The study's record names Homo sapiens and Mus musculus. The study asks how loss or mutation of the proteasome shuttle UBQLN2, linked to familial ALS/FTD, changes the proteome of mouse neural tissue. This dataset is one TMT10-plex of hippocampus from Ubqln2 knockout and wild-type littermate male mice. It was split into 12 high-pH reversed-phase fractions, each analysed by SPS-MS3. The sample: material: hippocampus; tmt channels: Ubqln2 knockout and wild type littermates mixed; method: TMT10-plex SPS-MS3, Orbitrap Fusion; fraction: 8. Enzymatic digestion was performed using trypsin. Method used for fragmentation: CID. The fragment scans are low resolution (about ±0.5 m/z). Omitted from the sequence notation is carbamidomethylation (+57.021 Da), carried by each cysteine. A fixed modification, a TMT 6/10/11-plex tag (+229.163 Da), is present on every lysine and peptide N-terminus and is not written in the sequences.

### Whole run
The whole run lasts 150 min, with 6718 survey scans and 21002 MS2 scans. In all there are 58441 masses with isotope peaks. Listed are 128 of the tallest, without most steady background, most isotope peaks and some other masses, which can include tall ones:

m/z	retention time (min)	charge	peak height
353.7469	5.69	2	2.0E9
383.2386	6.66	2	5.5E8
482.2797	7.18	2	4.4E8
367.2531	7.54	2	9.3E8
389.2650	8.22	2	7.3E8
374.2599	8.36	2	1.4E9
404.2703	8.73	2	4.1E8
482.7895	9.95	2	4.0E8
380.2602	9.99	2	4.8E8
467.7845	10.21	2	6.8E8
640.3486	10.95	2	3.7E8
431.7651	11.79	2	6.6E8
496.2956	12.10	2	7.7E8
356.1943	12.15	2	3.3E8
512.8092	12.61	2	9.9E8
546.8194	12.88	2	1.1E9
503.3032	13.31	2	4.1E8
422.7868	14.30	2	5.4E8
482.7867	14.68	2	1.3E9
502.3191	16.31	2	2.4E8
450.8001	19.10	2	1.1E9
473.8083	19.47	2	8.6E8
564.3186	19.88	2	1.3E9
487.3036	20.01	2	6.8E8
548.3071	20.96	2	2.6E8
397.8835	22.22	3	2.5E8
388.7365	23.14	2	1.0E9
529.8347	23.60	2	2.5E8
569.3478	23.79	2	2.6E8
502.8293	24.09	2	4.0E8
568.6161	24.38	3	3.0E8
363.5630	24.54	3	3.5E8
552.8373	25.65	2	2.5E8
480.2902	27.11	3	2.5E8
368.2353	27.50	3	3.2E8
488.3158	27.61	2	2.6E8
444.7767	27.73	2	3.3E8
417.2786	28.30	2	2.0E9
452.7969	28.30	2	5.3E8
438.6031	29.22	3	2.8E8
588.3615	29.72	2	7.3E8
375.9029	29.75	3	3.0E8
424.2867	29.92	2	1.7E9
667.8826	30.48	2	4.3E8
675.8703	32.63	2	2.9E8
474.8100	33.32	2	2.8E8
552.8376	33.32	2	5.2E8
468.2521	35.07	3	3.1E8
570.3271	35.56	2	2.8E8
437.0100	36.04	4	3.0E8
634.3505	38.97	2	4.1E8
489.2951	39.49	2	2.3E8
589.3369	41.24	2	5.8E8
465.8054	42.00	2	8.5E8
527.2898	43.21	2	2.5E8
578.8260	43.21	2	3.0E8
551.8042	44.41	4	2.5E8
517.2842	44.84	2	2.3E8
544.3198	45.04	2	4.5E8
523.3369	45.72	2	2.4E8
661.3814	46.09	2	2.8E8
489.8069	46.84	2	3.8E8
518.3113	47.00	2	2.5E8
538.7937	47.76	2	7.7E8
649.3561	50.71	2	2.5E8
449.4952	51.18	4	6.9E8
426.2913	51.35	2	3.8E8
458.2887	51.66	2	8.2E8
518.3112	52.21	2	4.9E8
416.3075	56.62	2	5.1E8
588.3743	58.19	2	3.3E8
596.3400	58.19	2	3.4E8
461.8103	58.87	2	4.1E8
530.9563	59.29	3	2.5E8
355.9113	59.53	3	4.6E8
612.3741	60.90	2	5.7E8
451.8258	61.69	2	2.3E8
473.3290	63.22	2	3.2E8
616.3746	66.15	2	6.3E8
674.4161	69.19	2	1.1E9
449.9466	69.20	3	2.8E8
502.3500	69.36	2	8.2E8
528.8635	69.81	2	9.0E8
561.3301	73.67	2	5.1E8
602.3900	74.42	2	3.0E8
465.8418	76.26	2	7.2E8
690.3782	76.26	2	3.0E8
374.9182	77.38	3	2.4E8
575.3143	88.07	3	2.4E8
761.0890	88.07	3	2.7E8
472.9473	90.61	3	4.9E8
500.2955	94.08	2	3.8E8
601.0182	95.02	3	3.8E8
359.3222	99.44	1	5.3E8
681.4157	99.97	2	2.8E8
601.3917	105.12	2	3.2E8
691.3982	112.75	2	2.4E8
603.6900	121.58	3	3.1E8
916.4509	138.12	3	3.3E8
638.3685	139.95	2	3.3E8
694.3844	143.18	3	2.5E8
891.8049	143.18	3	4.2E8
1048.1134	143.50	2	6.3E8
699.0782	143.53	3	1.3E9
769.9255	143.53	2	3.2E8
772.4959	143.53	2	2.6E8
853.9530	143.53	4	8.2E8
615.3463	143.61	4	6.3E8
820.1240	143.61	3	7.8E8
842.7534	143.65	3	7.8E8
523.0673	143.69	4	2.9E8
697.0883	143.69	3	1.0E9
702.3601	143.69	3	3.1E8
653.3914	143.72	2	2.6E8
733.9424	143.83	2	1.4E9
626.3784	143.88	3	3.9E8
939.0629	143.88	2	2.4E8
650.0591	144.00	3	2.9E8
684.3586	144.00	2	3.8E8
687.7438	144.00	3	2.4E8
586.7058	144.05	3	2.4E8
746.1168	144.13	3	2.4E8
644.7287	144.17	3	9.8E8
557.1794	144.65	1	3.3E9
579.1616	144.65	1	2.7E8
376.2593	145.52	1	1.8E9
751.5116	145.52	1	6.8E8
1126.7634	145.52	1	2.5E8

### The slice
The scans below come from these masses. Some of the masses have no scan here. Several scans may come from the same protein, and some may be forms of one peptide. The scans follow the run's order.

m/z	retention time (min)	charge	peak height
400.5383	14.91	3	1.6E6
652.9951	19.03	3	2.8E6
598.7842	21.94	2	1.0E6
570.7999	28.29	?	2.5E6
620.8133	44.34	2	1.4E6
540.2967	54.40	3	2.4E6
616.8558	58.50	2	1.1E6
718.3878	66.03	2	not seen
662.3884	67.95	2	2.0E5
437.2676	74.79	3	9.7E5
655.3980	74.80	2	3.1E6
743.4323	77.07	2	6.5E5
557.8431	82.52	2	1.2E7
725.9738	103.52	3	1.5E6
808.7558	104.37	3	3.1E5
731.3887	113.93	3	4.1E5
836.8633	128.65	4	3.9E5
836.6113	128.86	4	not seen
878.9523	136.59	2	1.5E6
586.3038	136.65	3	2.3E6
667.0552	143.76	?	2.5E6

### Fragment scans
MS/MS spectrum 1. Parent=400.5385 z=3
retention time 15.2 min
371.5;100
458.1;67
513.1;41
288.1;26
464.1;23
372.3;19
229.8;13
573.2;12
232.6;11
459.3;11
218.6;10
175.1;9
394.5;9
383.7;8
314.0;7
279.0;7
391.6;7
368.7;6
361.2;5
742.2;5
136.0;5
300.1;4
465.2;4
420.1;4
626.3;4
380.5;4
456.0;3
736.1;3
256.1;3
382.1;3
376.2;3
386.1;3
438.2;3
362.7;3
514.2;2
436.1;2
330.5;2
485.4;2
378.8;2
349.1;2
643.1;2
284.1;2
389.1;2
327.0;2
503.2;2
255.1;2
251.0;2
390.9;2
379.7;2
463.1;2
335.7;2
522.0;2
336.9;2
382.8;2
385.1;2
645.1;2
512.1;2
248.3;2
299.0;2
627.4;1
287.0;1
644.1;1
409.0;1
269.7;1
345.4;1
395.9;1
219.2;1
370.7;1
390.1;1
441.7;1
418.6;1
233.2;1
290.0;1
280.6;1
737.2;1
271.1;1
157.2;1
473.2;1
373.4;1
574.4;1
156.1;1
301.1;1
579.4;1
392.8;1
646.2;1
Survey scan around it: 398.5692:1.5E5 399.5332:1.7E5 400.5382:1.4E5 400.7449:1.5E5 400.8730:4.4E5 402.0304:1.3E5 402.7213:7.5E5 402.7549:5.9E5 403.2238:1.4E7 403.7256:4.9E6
Matched peaks:
175.1  y1 +R
361.2  y3 +AD
458.1  y4 +P
229.8  y4 2+
573.2  y5 +D
736.1  y6 +Y
368.7  y6 2+
464.1  b2 +PH
232.6  b2 2+
742.2  b4 +YD
371.5  b4 2+
420.1  b5 2+ +P
513.1  b7 2+ +AD
436.1  a2
394.5  precursor-H2O 3+
136.0  Y immonium
459.3  y4 M+1
465.2  b2 M+1
574.4  y5 M+1
737.2  y6 M+1
Possible identities:
  PHYDPADR	very strong, 99%

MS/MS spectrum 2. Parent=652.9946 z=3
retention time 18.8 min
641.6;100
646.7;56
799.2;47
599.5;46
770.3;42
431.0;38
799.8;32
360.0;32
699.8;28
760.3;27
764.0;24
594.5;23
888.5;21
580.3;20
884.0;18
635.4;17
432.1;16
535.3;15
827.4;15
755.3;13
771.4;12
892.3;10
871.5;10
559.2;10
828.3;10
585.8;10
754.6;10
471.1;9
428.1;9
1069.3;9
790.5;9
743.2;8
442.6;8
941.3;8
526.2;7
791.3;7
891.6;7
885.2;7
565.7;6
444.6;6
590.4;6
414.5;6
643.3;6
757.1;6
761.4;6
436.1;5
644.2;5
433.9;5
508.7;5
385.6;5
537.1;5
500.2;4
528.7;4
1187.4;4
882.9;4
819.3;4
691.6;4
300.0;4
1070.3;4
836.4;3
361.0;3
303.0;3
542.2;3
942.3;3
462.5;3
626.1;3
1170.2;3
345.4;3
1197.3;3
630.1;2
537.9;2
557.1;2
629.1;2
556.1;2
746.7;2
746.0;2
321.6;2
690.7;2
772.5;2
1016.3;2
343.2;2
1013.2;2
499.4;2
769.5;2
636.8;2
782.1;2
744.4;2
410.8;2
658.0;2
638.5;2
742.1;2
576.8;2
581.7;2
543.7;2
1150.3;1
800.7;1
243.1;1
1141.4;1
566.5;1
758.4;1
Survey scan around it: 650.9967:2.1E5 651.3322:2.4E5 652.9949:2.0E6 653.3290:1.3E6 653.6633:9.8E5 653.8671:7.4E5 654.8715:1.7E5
Matched peaks:
303.0  y2 +QR
360.0  y3 +G
431.0  y4 +A
559.2  y5 +Q
760.3  y7 +NS
888.5  y8 +Q
444.6  y8 2+
1016.3  y9 +Q
508.7  y9 2+
537.1  y10 2+ +G
565.7  y11 2+ +G
1187.4  y12 +G
594.5  y12 2+
770.3  b5
827.4  b6 +G
442.6  b7 2+ +G
941.3  b8 +G
471.1  b8 2+
1069.3  b9 +Q
535.3  b9 2+
599.5  b10 2+ +Q
699.8  b12 2+ +NS
764.0  b13 2+ +Q
799.2  b14 2+ +A
892.3  b16 2+ +GQ
542.2  y5-NH3
743.2  y7-NH3
790.5  b14-H2O 2+
361.0  y3 M+1
761.4  y7 M+1
771.4  b5 M+1
828.3  b6 M+1
942.3  b8 M+1
1070.3  b9 M+1
Possible identities:
  DSPLQGGGQQNSQAGQR	very strong, 99%

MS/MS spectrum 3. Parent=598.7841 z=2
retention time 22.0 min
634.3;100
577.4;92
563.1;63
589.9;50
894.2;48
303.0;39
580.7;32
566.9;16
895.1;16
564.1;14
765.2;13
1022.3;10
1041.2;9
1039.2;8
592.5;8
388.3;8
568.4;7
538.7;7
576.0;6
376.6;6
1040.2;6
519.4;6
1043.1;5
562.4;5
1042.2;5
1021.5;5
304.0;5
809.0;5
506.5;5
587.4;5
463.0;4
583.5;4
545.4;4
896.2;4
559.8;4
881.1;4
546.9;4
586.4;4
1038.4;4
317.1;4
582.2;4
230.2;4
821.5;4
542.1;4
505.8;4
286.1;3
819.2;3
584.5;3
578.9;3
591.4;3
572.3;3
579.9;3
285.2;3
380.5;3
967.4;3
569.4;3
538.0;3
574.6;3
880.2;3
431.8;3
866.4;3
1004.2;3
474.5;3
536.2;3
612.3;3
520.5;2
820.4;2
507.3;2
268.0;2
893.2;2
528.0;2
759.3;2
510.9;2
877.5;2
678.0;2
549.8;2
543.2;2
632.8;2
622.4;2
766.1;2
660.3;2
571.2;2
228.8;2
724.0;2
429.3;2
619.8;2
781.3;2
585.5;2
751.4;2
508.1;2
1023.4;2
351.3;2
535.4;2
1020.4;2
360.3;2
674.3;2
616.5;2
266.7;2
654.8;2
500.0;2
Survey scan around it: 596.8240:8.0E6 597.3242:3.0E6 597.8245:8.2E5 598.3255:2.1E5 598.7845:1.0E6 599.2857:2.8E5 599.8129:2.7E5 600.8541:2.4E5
Matched peaks:
303.0  y2 +QR
563.1  y4 +ME
880.2  y7 +AMD
317.1  b1 +S
634.3  b4 +AMD
765.2  b5 +M
894.2  b6 +E
1022.3  b7 +Q
1004.2  b7-H2O
589.9  precursor-H2O 2+
564.1  y4 M+1
766.1  b5 M+1
895.1  b6 M+1
1023.4  b7 M+1
Possible identities:
  SAMDMEQR	very strong, 99%

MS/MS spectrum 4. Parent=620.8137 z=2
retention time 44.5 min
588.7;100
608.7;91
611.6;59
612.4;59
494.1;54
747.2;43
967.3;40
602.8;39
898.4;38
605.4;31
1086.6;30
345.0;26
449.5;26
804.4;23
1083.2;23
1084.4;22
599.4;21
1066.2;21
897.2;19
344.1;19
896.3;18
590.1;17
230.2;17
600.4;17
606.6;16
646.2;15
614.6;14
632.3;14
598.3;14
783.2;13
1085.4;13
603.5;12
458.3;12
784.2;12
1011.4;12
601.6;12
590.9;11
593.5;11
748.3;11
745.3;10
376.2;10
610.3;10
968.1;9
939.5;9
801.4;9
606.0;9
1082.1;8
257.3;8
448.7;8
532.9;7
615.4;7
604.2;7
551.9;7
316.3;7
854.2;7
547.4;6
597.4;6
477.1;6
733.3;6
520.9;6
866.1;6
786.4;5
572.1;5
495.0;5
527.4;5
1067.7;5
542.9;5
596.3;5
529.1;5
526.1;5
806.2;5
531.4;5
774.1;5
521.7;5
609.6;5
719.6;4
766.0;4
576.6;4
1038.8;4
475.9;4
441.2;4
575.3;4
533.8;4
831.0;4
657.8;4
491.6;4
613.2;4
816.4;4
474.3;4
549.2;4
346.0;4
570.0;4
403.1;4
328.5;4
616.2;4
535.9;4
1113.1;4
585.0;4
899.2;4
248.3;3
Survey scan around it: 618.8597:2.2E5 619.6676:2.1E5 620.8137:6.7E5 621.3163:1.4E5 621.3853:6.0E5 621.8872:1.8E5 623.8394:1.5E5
Matched peaks:
494.1  y4
783.2  y6 +CE
896.3  y7 +I
345.0  b1 +D
458.3  b2 +I
747.2  b4 +CE
804.4  b5 +G
967.3  b6 +Y
1066.2  b7 +V
477.1  y4-NH3
590.1  a3
611.6  precursor-H2O 2+
495.0  y4 M+1
748.3  b4 M+1
Possible identities:
  DICEGYVR	moderate, 70%

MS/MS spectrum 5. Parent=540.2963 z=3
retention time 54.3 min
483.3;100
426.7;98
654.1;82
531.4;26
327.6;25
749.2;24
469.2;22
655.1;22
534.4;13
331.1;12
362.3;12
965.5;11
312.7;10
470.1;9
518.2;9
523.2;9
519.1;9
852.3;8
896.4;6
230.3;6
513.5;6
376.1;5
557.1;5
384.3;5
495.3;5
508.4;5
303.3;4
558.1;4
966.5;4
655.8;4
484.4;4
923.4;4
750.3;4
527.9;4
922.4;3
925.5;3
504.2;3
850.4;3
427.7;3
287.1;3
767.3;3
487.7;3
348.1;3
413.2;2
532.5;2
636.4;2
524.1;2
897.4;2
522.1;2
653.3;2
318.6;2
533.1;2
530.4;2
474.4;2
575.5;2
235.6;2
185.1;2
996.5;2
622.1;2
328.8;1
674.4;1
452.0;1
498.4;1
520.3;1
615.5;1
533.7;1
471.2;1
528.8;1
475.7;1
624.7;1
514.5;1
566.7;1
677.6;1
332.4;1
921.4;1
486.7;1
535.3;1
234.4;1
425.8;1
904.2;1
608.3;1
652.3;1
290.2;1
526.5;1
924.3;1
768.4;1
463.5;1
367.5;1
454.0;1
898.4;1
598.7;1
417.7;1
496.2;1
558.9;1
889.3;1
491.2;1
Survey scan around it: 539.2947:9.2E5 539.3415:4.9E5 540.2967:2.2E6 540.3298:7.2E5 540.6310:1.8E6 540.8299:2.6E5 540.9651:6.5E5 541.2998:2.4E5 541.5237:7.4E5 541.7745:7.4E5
Matched peaks:
557.1  y5
654.1  y6 +P
327.6  y6 2+
767.3  y7 +I
384.3  y7 2+
896.4  y8 +E
495.3  b2 +QH
312.7  b3 2+ +E
362.3  b4 2+ +V
852.3  b5 +E
426.7  b5 2+
965.5  b6 +I
483.3  b6 2+
523.2  b7-NH3 2+ or b7-H2O 2+
534.4  precursor-H2O 3+
496.2  b2 M+1
655.1  y6 M+1
768.4  y7 M+1
897.4  y8 M+1
966.5  b6 M+1
Possible identities:
  QHEVEIPSPTPR	very strong, 99%

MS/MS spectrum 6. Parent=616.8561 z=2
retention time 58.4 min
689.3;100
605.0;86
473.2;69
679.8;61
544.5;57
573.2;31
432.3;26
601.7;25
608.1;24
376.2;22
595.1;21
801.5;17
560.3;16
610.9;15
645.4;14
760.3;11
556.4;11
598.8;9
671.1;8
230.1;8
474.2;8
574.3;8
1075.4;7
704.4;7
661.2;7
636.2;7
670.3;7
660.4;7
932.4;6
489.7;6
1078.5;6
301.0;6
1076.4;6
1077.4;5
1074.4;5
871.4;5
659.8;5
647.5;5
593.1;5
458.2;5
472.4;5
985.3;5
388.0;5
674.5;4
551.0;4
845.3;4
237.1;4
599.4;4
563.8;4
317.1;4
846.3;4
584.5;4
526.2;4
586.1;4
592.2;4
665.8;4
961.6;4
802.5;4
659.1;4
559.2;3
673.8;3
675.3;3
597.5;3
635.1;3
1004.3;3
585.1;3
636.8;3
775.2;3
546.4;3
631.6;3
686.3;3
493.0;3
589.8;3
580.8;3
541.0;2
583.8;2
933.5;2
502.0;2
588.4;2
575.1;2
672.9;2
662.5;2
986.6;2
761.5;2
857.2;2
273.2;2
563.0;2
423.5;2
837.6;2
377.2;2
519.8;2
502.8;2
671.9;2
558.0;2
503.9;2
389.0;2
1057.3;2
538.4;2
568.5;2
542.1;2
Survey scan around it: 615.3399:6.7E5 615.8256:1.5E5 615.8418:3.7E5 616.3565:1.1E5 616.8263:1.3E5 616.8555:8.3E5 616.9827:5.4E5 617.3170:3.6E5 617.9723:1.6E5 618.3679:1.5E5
Matched peaks:
376.2  y1 +K
473.2  y2 +P
544.5  y3 +A
845.3  y5 +WD
932.4  y6 +S
574.3  b3 +ASW
689.3  b4 +D
760.3  b5 +A
556.4  b3-H2O
273.2  a1
608.1  precursor-H2O 2+
377.2  y1 M+1
474.2  y2 M+1
933.5  y6 M+1
Possible identities:
  ASWDAPK	strong, 95%

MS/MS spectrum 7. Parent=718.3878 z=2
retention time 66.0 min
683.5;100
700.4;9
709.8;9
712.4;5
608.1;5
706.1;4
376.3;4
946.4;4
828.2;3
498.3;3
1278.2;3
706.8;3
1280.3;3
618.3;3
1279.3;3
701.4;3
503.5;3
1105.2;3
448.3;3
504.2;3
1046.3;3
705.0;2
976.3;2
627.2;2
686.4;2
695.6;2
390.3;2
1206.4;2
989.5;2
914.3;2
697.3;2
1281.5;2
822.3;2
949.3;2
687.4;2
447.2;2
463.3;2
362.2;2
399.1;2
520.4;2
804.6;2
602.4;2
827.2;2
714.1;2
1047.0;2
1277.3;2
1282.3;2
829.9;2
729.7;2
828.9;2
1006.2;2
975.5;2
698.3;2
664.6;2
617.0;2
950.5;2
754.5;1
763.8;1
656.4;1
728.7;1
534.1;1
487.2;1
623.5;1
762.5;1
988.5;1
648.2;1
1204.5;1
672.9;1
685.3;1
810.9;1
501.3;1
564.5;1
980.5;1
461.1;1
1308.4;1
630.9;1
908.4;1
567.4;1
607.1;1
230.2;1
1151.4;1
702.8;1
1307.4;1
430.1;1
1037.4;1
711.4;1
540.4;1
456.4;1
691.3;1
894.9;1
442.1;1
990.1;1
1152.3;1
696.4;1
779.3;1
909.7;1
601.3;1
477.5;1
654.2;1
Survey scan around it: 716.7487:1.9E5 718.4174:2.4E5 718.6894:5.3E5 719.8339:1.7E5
Matched peaks:
700.4  y7
828.2  y8 +Q
1046.3  y10 +AF
608.1  b3 +CAF
1105.2  b8
701.4  y7 M+1
Possible identities:
  CAFQGNVVVGR	strong, 95%

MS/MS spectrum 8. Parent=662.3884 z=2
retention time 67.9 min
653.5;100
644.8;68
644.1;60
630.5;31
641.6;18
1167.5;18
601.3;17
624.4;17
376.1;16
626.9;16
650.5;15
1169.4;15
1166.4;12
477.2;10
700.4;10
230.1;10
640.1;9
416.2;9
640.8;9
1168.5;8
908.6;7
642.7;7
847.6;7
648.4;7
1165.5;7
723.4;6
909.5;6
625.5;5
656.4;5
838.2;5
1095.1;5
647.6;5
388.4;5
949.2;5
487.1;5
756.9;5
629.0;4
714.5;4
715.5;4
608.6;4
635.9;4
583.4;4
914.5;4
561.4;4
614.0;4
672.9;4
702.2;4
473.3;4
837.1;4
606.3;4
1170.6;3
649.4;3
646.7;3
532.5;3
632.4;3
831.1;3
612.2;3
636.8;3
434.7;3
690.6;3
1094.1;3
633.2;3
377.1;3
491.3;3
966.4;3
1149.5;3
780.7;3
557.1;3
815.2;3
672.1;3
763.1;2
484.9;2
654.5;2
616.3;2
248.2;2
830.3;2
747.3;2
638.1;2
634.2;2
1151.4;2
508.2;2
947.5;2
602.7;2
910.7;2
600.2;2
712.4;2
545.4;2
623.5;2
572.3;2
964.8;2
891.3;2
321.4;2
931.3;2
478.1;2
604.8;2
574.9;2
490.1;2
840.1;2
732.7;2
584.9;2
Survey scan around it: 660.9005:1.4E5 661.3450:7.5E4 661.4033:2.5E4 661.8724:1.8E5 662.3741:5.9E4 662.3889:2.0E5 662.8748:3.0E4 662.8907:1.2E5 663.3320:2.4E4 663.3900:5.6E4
Matched peaks:
376.1  y1 +K
477.2  y2 +T
624.4  y3 +F
723.4  y4 +V
908.6  y6 +AN
416.2  b2 +GE
601.3  b4 +AN
700.4  b5 +V
847.6  b6 +F
653.5  precursor-H2O 2+
377.1  y1 M+1
478.1  y2 M+1
625.5  y3 M+1
Possible identities:
  GEANVFTK	very strong, 99%

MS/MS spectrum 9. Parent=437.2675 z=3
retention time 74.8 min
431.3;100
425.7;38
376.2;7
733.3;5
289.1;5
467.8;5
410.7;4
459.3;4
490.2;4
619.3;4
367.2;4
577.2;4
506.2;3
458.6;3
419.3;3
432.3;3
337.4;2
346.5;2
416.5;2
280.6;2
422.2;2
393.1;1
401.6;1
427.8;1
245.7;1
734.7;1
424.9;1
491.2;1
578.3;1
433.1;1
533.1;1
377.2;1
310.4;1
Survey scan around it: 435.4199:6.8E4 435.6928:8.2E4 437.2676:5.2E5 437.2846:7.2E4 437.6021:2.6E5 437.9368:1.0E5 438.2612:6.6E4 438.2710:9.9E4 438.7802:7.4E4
Matched peaks:
376.2  y1 +K
490.2  y2 +N
577.2  y3 +S
289.1  y3 2+
506.2  b2 +LY
619.3  b3 +L
733.3  b4 +N
367.2  b4 2+
410.7  b5 2+ +S
467.8  b6 2+ +N
431.3  precursor-H2O 3+
377.2  y1 M+1
491.2  y2 M+1
578.3  y3 M+1
Possible identities:
  LYLNSNK	strong, 95%

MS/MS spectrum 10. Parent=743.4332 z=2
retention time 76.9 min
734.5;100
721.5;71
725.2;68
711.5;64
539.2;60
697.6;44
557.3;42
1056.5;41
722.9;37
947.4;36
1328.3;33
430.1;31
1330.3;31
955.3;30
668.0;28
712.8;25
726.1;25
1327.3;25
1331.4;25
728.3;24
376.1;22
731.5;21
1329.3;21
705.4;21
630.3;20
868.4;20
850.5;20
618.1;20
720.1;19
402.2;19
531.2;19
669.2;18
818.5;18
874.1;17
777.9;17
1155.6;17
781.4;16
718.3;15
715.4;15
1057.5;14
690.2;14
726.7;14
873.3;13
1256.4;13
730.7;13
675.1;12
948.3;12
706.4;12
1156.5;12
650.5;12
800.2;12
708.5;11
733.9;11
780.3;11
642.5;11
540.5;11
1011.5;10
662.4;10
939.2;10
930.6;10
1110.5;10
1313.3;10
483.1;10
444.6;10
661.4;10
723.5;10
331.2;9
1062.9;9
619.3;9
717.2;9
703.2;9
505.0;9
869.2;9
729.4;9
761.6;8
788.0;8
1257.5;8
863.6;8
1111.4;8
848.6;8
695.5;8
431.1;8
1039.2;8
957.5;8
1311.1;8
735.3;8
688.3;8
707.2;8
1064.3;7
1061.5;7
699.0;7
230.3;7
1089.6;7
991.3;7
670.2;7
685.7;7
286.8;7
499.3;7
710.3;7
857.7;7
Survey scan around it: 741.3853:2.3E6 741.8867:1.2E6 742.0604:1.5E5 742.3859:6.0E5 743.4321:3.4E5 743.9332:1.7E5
Matched peaks:
376.1  y1 +K
539.2  y2 +Y
668.0  y3 +E
781.4  y4 +L
868.4  y5 +S
955.3  y6 +S
1056.5  y7 +T
1155.6  y8 +V
331.2  b1 +T
430.1  b2 +V
531.2  b3 +T
618.1  b4 +S
705.4  b5 +S
947.4  b7 +LE
1110.5  b8 +Y
688.3  b5-NH3
800.2  b6-H2O
402.2  a2
734.5  precursor-H2O 2+
431.1  b2 M+1
619.3  b4 M+1
706.4  b5 M+1
869.2  y5 M+1
948.3  b7 M+1
1057.5  y7 M+1
1111.4  b8 M+1
1156.5  y8 M+1
Possible identities:
  TVTSSLEYK	very strong, 99%

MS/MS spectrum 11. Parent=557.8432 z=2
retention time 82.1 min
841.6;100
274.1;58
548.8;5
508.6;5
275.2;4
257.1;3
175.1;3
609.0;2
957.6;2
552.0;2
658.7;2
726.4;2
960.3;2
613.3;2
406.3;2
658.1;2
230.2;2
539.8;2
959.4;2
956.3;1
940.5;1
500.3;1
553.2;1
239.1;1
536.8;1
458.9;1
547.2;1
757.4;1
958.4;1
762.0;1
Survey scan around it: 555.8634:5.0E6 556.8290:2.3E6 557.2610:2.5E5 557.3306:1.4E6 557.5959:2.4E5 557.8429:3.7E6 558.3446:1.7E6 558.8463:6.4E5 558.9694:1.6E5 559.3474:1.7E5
Matched peaks:
175.1  y1 +R
274.1  y2 +V
613.3  b4
841.6  b6 +LD
940.5  b7 +V
257.1  y2-NH3
548.8  precursor-H2O 2+
Possible identities:
  AAQLLDVR	very strong, 99%

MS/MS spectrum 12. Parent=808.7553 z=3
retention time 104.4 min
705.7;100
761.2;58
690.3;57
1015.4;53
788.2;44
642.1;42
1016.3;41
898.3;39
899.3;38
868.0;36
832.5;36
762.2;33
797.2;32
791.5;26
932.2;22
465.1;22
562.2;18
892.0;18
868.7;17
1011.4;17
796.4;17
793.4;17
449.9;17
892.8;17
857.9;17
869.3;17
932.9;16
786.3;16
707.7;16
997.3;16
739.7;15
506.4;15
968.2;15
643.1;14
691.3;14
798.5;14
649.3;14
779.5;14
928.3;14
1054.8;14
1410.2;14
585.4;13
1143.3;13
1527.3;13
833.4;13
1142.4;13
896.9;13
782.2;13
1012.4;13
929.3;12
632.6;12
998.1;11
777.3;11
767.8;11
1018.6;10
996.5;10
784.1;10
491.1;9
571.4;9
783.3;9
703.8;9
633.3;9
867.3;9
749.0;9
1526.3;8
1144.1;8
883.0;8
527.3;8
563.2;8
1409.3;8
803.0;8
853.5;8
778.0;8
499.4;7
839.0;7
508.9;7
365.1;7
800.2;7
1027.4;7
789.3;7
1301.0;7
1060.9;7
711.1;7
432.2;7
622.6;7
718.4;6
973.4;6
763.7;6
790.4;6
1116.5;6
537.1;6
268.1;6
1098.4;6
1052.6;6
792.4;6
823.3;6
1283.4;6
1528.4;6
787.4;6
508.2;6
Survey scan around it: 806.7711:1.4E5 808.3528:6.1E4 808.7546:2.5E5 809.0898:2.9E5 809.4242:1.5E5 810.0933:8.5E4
Matched peaks:
491.1  y4
562.2  y5 +A
633.3  y6 +A
690.3  y7 +G
761.2  y8 +A
898.3  y9 +H
449.9  y9 2+
1011.4  y10 +L
506.4  y10 2+
1142.4  y11 +M
705.7  y14 2+ +PGL
749.0  y15 2+ +S
892.0  y18 2+ +SQA
1054.8  y21 2+ +PLD
527.3  b3 +SPL
928.3  b7
1015.4  b8 +S
707.7  b12 2+
763.7  b13 2+ +L
832.5  b14 2+ +H
868.0  b15 2+ +A
896.9  b16 2+ +G
932.2  b17 2+ +A
883.0  y18-H2O 2+
711.1  b5-H2O
823.3  b14-H2O 2+
1052.6  b20-H2O 2+
1116.5  b21-H2O 2+
642.1  b11 2+ or b4
803.0  precursor-H2O 3+
563.2  y5 M+1
691.3  y7 M+1
762.2  y8 M+1
1012.4  y10 M+1
1016.3  b8 M+1
Possible identities:
  SPLDSQASPGLMLHAGAATSQR	very strong, 99%

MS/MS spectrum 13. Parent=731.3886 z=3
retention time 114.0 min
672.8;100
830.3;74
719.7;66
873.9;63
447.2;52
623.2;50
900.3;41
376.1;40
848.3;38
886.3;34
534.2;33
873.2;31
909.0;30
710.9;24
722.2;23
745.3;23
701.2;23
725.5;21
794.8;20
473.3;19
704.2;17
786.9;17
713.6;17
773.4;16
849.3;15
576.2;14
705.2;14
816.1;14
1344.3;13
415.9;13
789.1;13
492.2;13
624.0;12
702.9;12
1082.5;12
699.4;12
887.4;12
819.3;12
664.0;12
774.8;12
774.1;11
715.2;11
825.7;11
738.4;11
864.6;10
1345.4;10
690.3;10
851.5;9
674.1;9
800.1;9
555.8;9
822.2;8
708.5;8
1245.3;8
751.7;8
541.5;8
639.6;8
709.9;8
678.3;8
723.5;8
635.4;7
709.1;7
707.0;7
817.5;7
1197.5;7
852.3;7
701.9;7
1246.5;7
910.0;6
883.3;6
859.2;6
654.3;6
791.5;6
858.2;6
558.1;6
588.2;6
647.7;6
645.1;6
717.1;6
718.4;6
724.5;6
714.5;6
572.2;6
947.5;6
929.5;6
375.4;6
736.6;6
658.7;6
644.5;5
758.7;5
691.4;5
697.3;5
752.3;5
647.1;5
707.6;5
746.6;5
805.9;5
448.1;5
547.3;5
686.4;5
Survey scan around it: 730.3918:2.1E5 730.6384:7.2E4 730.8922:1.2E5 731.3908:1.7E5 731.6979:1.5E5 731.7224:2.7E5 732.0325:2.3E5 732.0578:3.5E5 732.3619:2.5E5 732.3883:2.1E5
Matched peaks:
376.1  y1 +K
447.2  y2 +A
576.2  y3 +E
690.3  y4 +N
848.3  y6 +GT
947.5  y7 +V
555.8  y8 2+ +Y
710.9  y11 2+ +LPV
774.8  y12 2+ +E
886.3  b6
1082.5  b8 +PV
541.5  b8 2+
623.2  b9 2+ +Y
672.8  b10 2+ +V
751.7  b12 2+ +GT
873.9  b14 2+ +NE
909.0  b15 2+ +A
830.3  y6-H2O
929.5  y7-H2O
664.0  b10-H2O 2+
725.5  precursor-H2O 3+
448.1  y2 M+1
691.4  y4 M+1
849.3  y6 M+1
887.4  b6 M+1
Possible identities:
  DSPDELPVYVGTNEAK	very strong, 99%

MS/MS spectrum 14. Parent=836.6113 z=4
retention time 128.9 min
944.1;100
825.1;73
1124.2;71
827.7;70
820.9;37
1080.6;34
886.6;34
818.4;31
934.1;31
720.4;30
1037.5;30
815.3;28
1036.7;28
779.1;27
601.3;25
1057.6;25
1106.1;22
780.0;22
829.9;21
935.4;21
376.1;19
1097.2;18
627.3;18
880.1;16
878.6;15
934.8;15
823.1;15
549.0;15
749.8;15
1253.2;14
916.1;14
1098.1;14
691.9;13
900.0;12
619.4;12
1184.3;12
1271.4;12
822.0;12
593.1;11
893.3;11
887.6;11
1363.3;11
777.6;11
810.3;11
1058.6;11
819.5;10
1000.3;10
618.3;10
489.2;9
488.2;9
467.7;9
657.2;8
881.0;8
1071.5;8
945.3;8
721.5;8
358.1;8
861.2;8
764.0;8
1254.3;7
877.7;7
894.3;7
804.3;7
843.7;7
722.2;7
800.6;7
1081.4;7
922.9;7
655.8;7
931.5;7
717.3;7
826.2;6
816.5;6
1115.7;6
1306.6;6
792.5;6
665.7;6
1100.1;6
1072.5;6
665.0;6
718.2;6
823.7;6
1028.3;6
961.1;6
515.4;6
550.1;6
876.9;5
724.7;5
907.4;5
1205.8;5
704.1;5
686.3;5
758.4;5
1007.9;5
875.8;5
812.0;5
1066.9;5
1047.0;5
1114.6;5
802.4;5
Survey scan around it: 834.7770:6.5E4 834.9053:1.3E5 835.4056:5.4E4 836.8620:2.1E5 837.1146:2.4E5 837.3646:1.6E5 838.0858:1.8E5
Matched peaks:
488.2  y4
619.4  y5 +M
829.9  y14 2+
886.6  y15 2+ +L
944.1  y16 2+ +D
691.9  y17 3+ +W
1080.6  y18 2+ +S
1124.2  y19 2+ +S
749.8  y19 3+
1205.8  y20 2+ +Y
358.1  b1 +Q
934.1  b6
1097.2  b7 +Y
1271.4  b9 +SS
1007.9  b15 2+
1306.6  b20 2+
1363.3  b21 2+ +I
820.9  y14-H2O 2+
601.3  y5-H2O or y10 2+
1098.1  b7 M+1
Possible identities:
  QCGEDDYSSWDLTDLQGDHCIMGQQR	very strong, 99%

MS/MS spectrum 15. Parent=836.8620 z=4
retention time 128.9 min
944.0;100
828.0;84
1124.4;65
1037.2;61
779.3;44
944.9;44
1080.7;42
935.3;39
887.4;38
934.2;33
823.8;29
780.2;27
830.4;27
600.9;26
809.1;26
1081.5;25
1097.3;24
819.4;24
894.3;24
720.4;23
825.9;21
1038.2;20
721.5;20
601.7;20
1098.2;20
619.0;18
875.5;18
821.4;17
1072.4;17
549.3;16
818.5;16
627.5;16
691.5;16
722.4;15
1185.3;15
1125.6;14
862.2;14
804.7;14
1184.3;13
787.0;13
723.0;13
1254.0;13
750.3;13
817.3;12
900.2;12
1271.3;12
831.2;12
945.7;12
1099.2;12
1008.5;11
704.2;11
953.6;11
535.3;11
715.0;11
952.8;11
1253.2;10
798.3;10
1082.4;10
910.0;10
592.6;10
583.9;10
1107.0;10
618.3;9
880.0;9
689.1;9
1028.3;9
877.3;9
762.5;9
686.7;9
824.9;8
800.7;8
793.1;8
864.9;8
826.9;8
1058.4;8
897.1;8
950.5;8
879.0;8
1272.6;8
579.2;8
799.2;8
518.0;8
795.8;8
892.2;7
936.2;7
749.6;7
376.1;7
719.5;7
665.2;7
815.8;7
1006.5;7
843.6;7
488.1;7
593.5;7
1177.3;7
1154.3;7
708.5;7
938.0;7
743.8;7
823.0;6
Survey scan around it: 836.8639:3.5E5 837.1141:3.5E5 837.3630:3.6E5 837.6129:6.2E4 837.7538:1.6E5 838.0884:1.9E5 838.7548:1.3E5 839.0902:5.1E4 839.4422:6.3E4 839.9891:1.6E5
Matched peaks:
488.1  y4
619.0  y5 +M
892.2  y7 +CI
665.2  y11 2+
779.3  y13 2+ +DL
944.0  y16 2+ +DLT
1037.2  y17 2+ +W
1080.7  y18 2+ +S
1124.4  y19 2+ +S
749.6  y19 3+
518.0  b2 +QC
704.2  b4 +GE
934.2  b6 +DD
1097.3  b7 +Y
1184.3  b8 +S
1271.3  b9 +S
1098.2  b7 M+1
Possible identities:
  QCGEDDYSSWDLTDLQGDHCIMGQQR as its M+1 isotope	moderate, 80%

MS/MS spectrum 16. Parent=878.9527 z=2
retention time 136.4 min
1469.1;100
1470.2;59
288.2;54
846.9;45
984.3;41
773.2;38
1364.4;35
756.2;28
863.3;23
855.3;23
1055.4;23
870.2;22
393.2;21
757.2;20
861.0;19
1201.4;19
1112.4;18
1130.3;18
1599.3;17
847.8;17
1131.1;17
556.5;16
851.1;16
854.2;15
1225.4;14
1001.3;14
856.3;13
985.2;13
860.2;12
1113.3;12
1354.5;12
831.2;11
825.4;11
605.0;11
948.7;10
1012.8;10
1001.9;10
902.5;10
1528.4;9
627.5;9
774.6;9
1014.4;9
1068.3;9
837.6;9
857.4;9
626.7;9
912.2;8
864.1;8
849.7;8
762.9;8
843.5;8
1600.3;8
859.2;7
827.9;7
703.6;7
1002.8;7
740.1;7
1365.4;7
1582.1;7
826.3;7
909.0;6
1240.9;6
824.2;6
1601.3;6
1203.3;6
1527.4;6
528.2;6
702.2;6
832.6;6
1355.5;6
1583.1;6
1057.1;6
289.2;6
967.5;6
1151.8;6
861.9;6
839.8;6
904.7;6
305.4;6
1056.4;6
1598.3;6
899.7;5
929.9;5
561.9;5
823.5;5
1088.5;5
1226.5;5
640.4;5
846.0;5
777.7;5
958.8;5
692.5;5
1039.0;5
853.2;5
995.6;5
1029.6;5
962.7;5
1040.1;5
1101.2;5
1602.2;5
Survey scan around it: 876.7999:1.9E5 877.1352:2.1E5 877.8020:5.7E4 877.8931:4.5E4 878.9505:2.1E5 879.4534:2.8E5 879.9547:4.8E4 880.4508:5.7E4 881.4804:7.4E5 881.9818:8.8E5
Matched peaks:
288.2  y2 +LR
702.2  y6
773.2  y7 +A
902.5  y8 +E
1001.3  y9 +V
1130.3  y10 +E
1201.4  y11 +A
1364.4  y12 +Y
393.2  b1 +Y
756.2  b4 +YAE
855.3  b5 +V
984.3  b6 +E
1055.4  b7 +A
1112.4  b8 +G
1225.4  b9 +I
1354.5  b10 +E
528.2  a2
856.3  b5 M+1
985.2  b6 M+1
1056.4  b7 M+1
1113.3  b8 M+1
1226.5  b9 M+1
1355.5  b10 M+1
1365.4  y12 M+1
Possible identities:
  YYAEVEAGIEDLR	very strong, 99%

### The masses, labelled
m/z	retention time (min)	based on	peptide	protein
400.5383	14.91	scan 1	PHYDPADR	Map4k4
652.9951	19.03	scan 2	DSPLQGGGQQNSQAGQR	Map4k4
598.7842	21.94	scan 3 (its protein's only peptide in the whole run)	SAMDMEQR	Gls (rests on one peptide)
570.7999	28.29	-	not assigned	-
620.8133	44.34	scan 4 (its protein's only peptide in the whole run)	DICEGYVR (uncertain)	Arhgef4, if the peptide is right (rests on one peptide)
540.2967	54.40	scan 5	QHEVEIPSPTPR	Pde4a
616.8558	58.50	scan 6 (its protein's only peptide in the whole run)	ASWDAPK	Envelope protein (A0A0A0U6W1) (rests on one peptide)
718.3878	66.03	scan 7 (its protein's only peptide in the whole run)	CAFQGNVVVGR	Fdxr (rests on one peptide)
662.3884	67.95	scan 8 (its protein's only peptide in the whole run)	GEANVFTK	Riok2 (rests on one peptide)
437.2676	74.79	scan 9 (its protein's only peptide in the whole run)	LYLNSNK	Flii (rests on one peptide)
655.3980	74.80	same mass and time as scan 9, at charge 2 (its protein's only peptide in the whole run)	LYLNSNK	Flii (rests on one peptide)
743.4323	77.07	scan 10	TVTSSLEYK	Alcam
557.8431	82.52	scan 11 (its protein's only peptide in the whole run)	AAQLLDVR	Homer3 (rests on one peptide)
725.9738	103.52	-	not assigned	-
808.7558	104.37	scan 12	SPLDSQASPGLMLHAGAATSQR	Pde4a
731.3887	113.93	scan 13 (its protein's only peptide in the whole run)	DSPDELPVYVGTNEAK	Hpf1 (rests on one peptide)
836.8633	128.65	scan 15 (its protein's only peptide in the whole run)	QCGEDDYSSWDLTDLQGDHCIMGQQR as its M+1 isotope (uncertain)	Sorcs2, if the peptide is right (rests on one peptide)
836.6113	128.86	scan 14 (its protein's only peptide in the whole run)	QCGEDDYSSWDLTDLQGDHCIMGQQR	Sorcs2 (rests on one peptide)
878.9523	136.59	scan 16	YYAEVEAGIEDLR	Exoc2
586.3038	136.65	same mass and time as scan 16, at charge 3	YYAEVEAGIEDLR	Exoc2
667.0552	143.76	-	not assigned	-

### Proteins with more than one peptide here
- Scans 1 and 2: 2 peptides of Mitogen-activated protein kinase kinase kinase kinase 4 (Map4k4, P97820). These scans cover residues 525-532 and 628-644 of its 1233 residues.
- Scans 5 and 12: 2 peptides of 3',5'-cyclic-AMP phosphodiesterase 4A (Pde4a, O89084). These scans cover residues 116-137 and 290-301 of its 844 residues.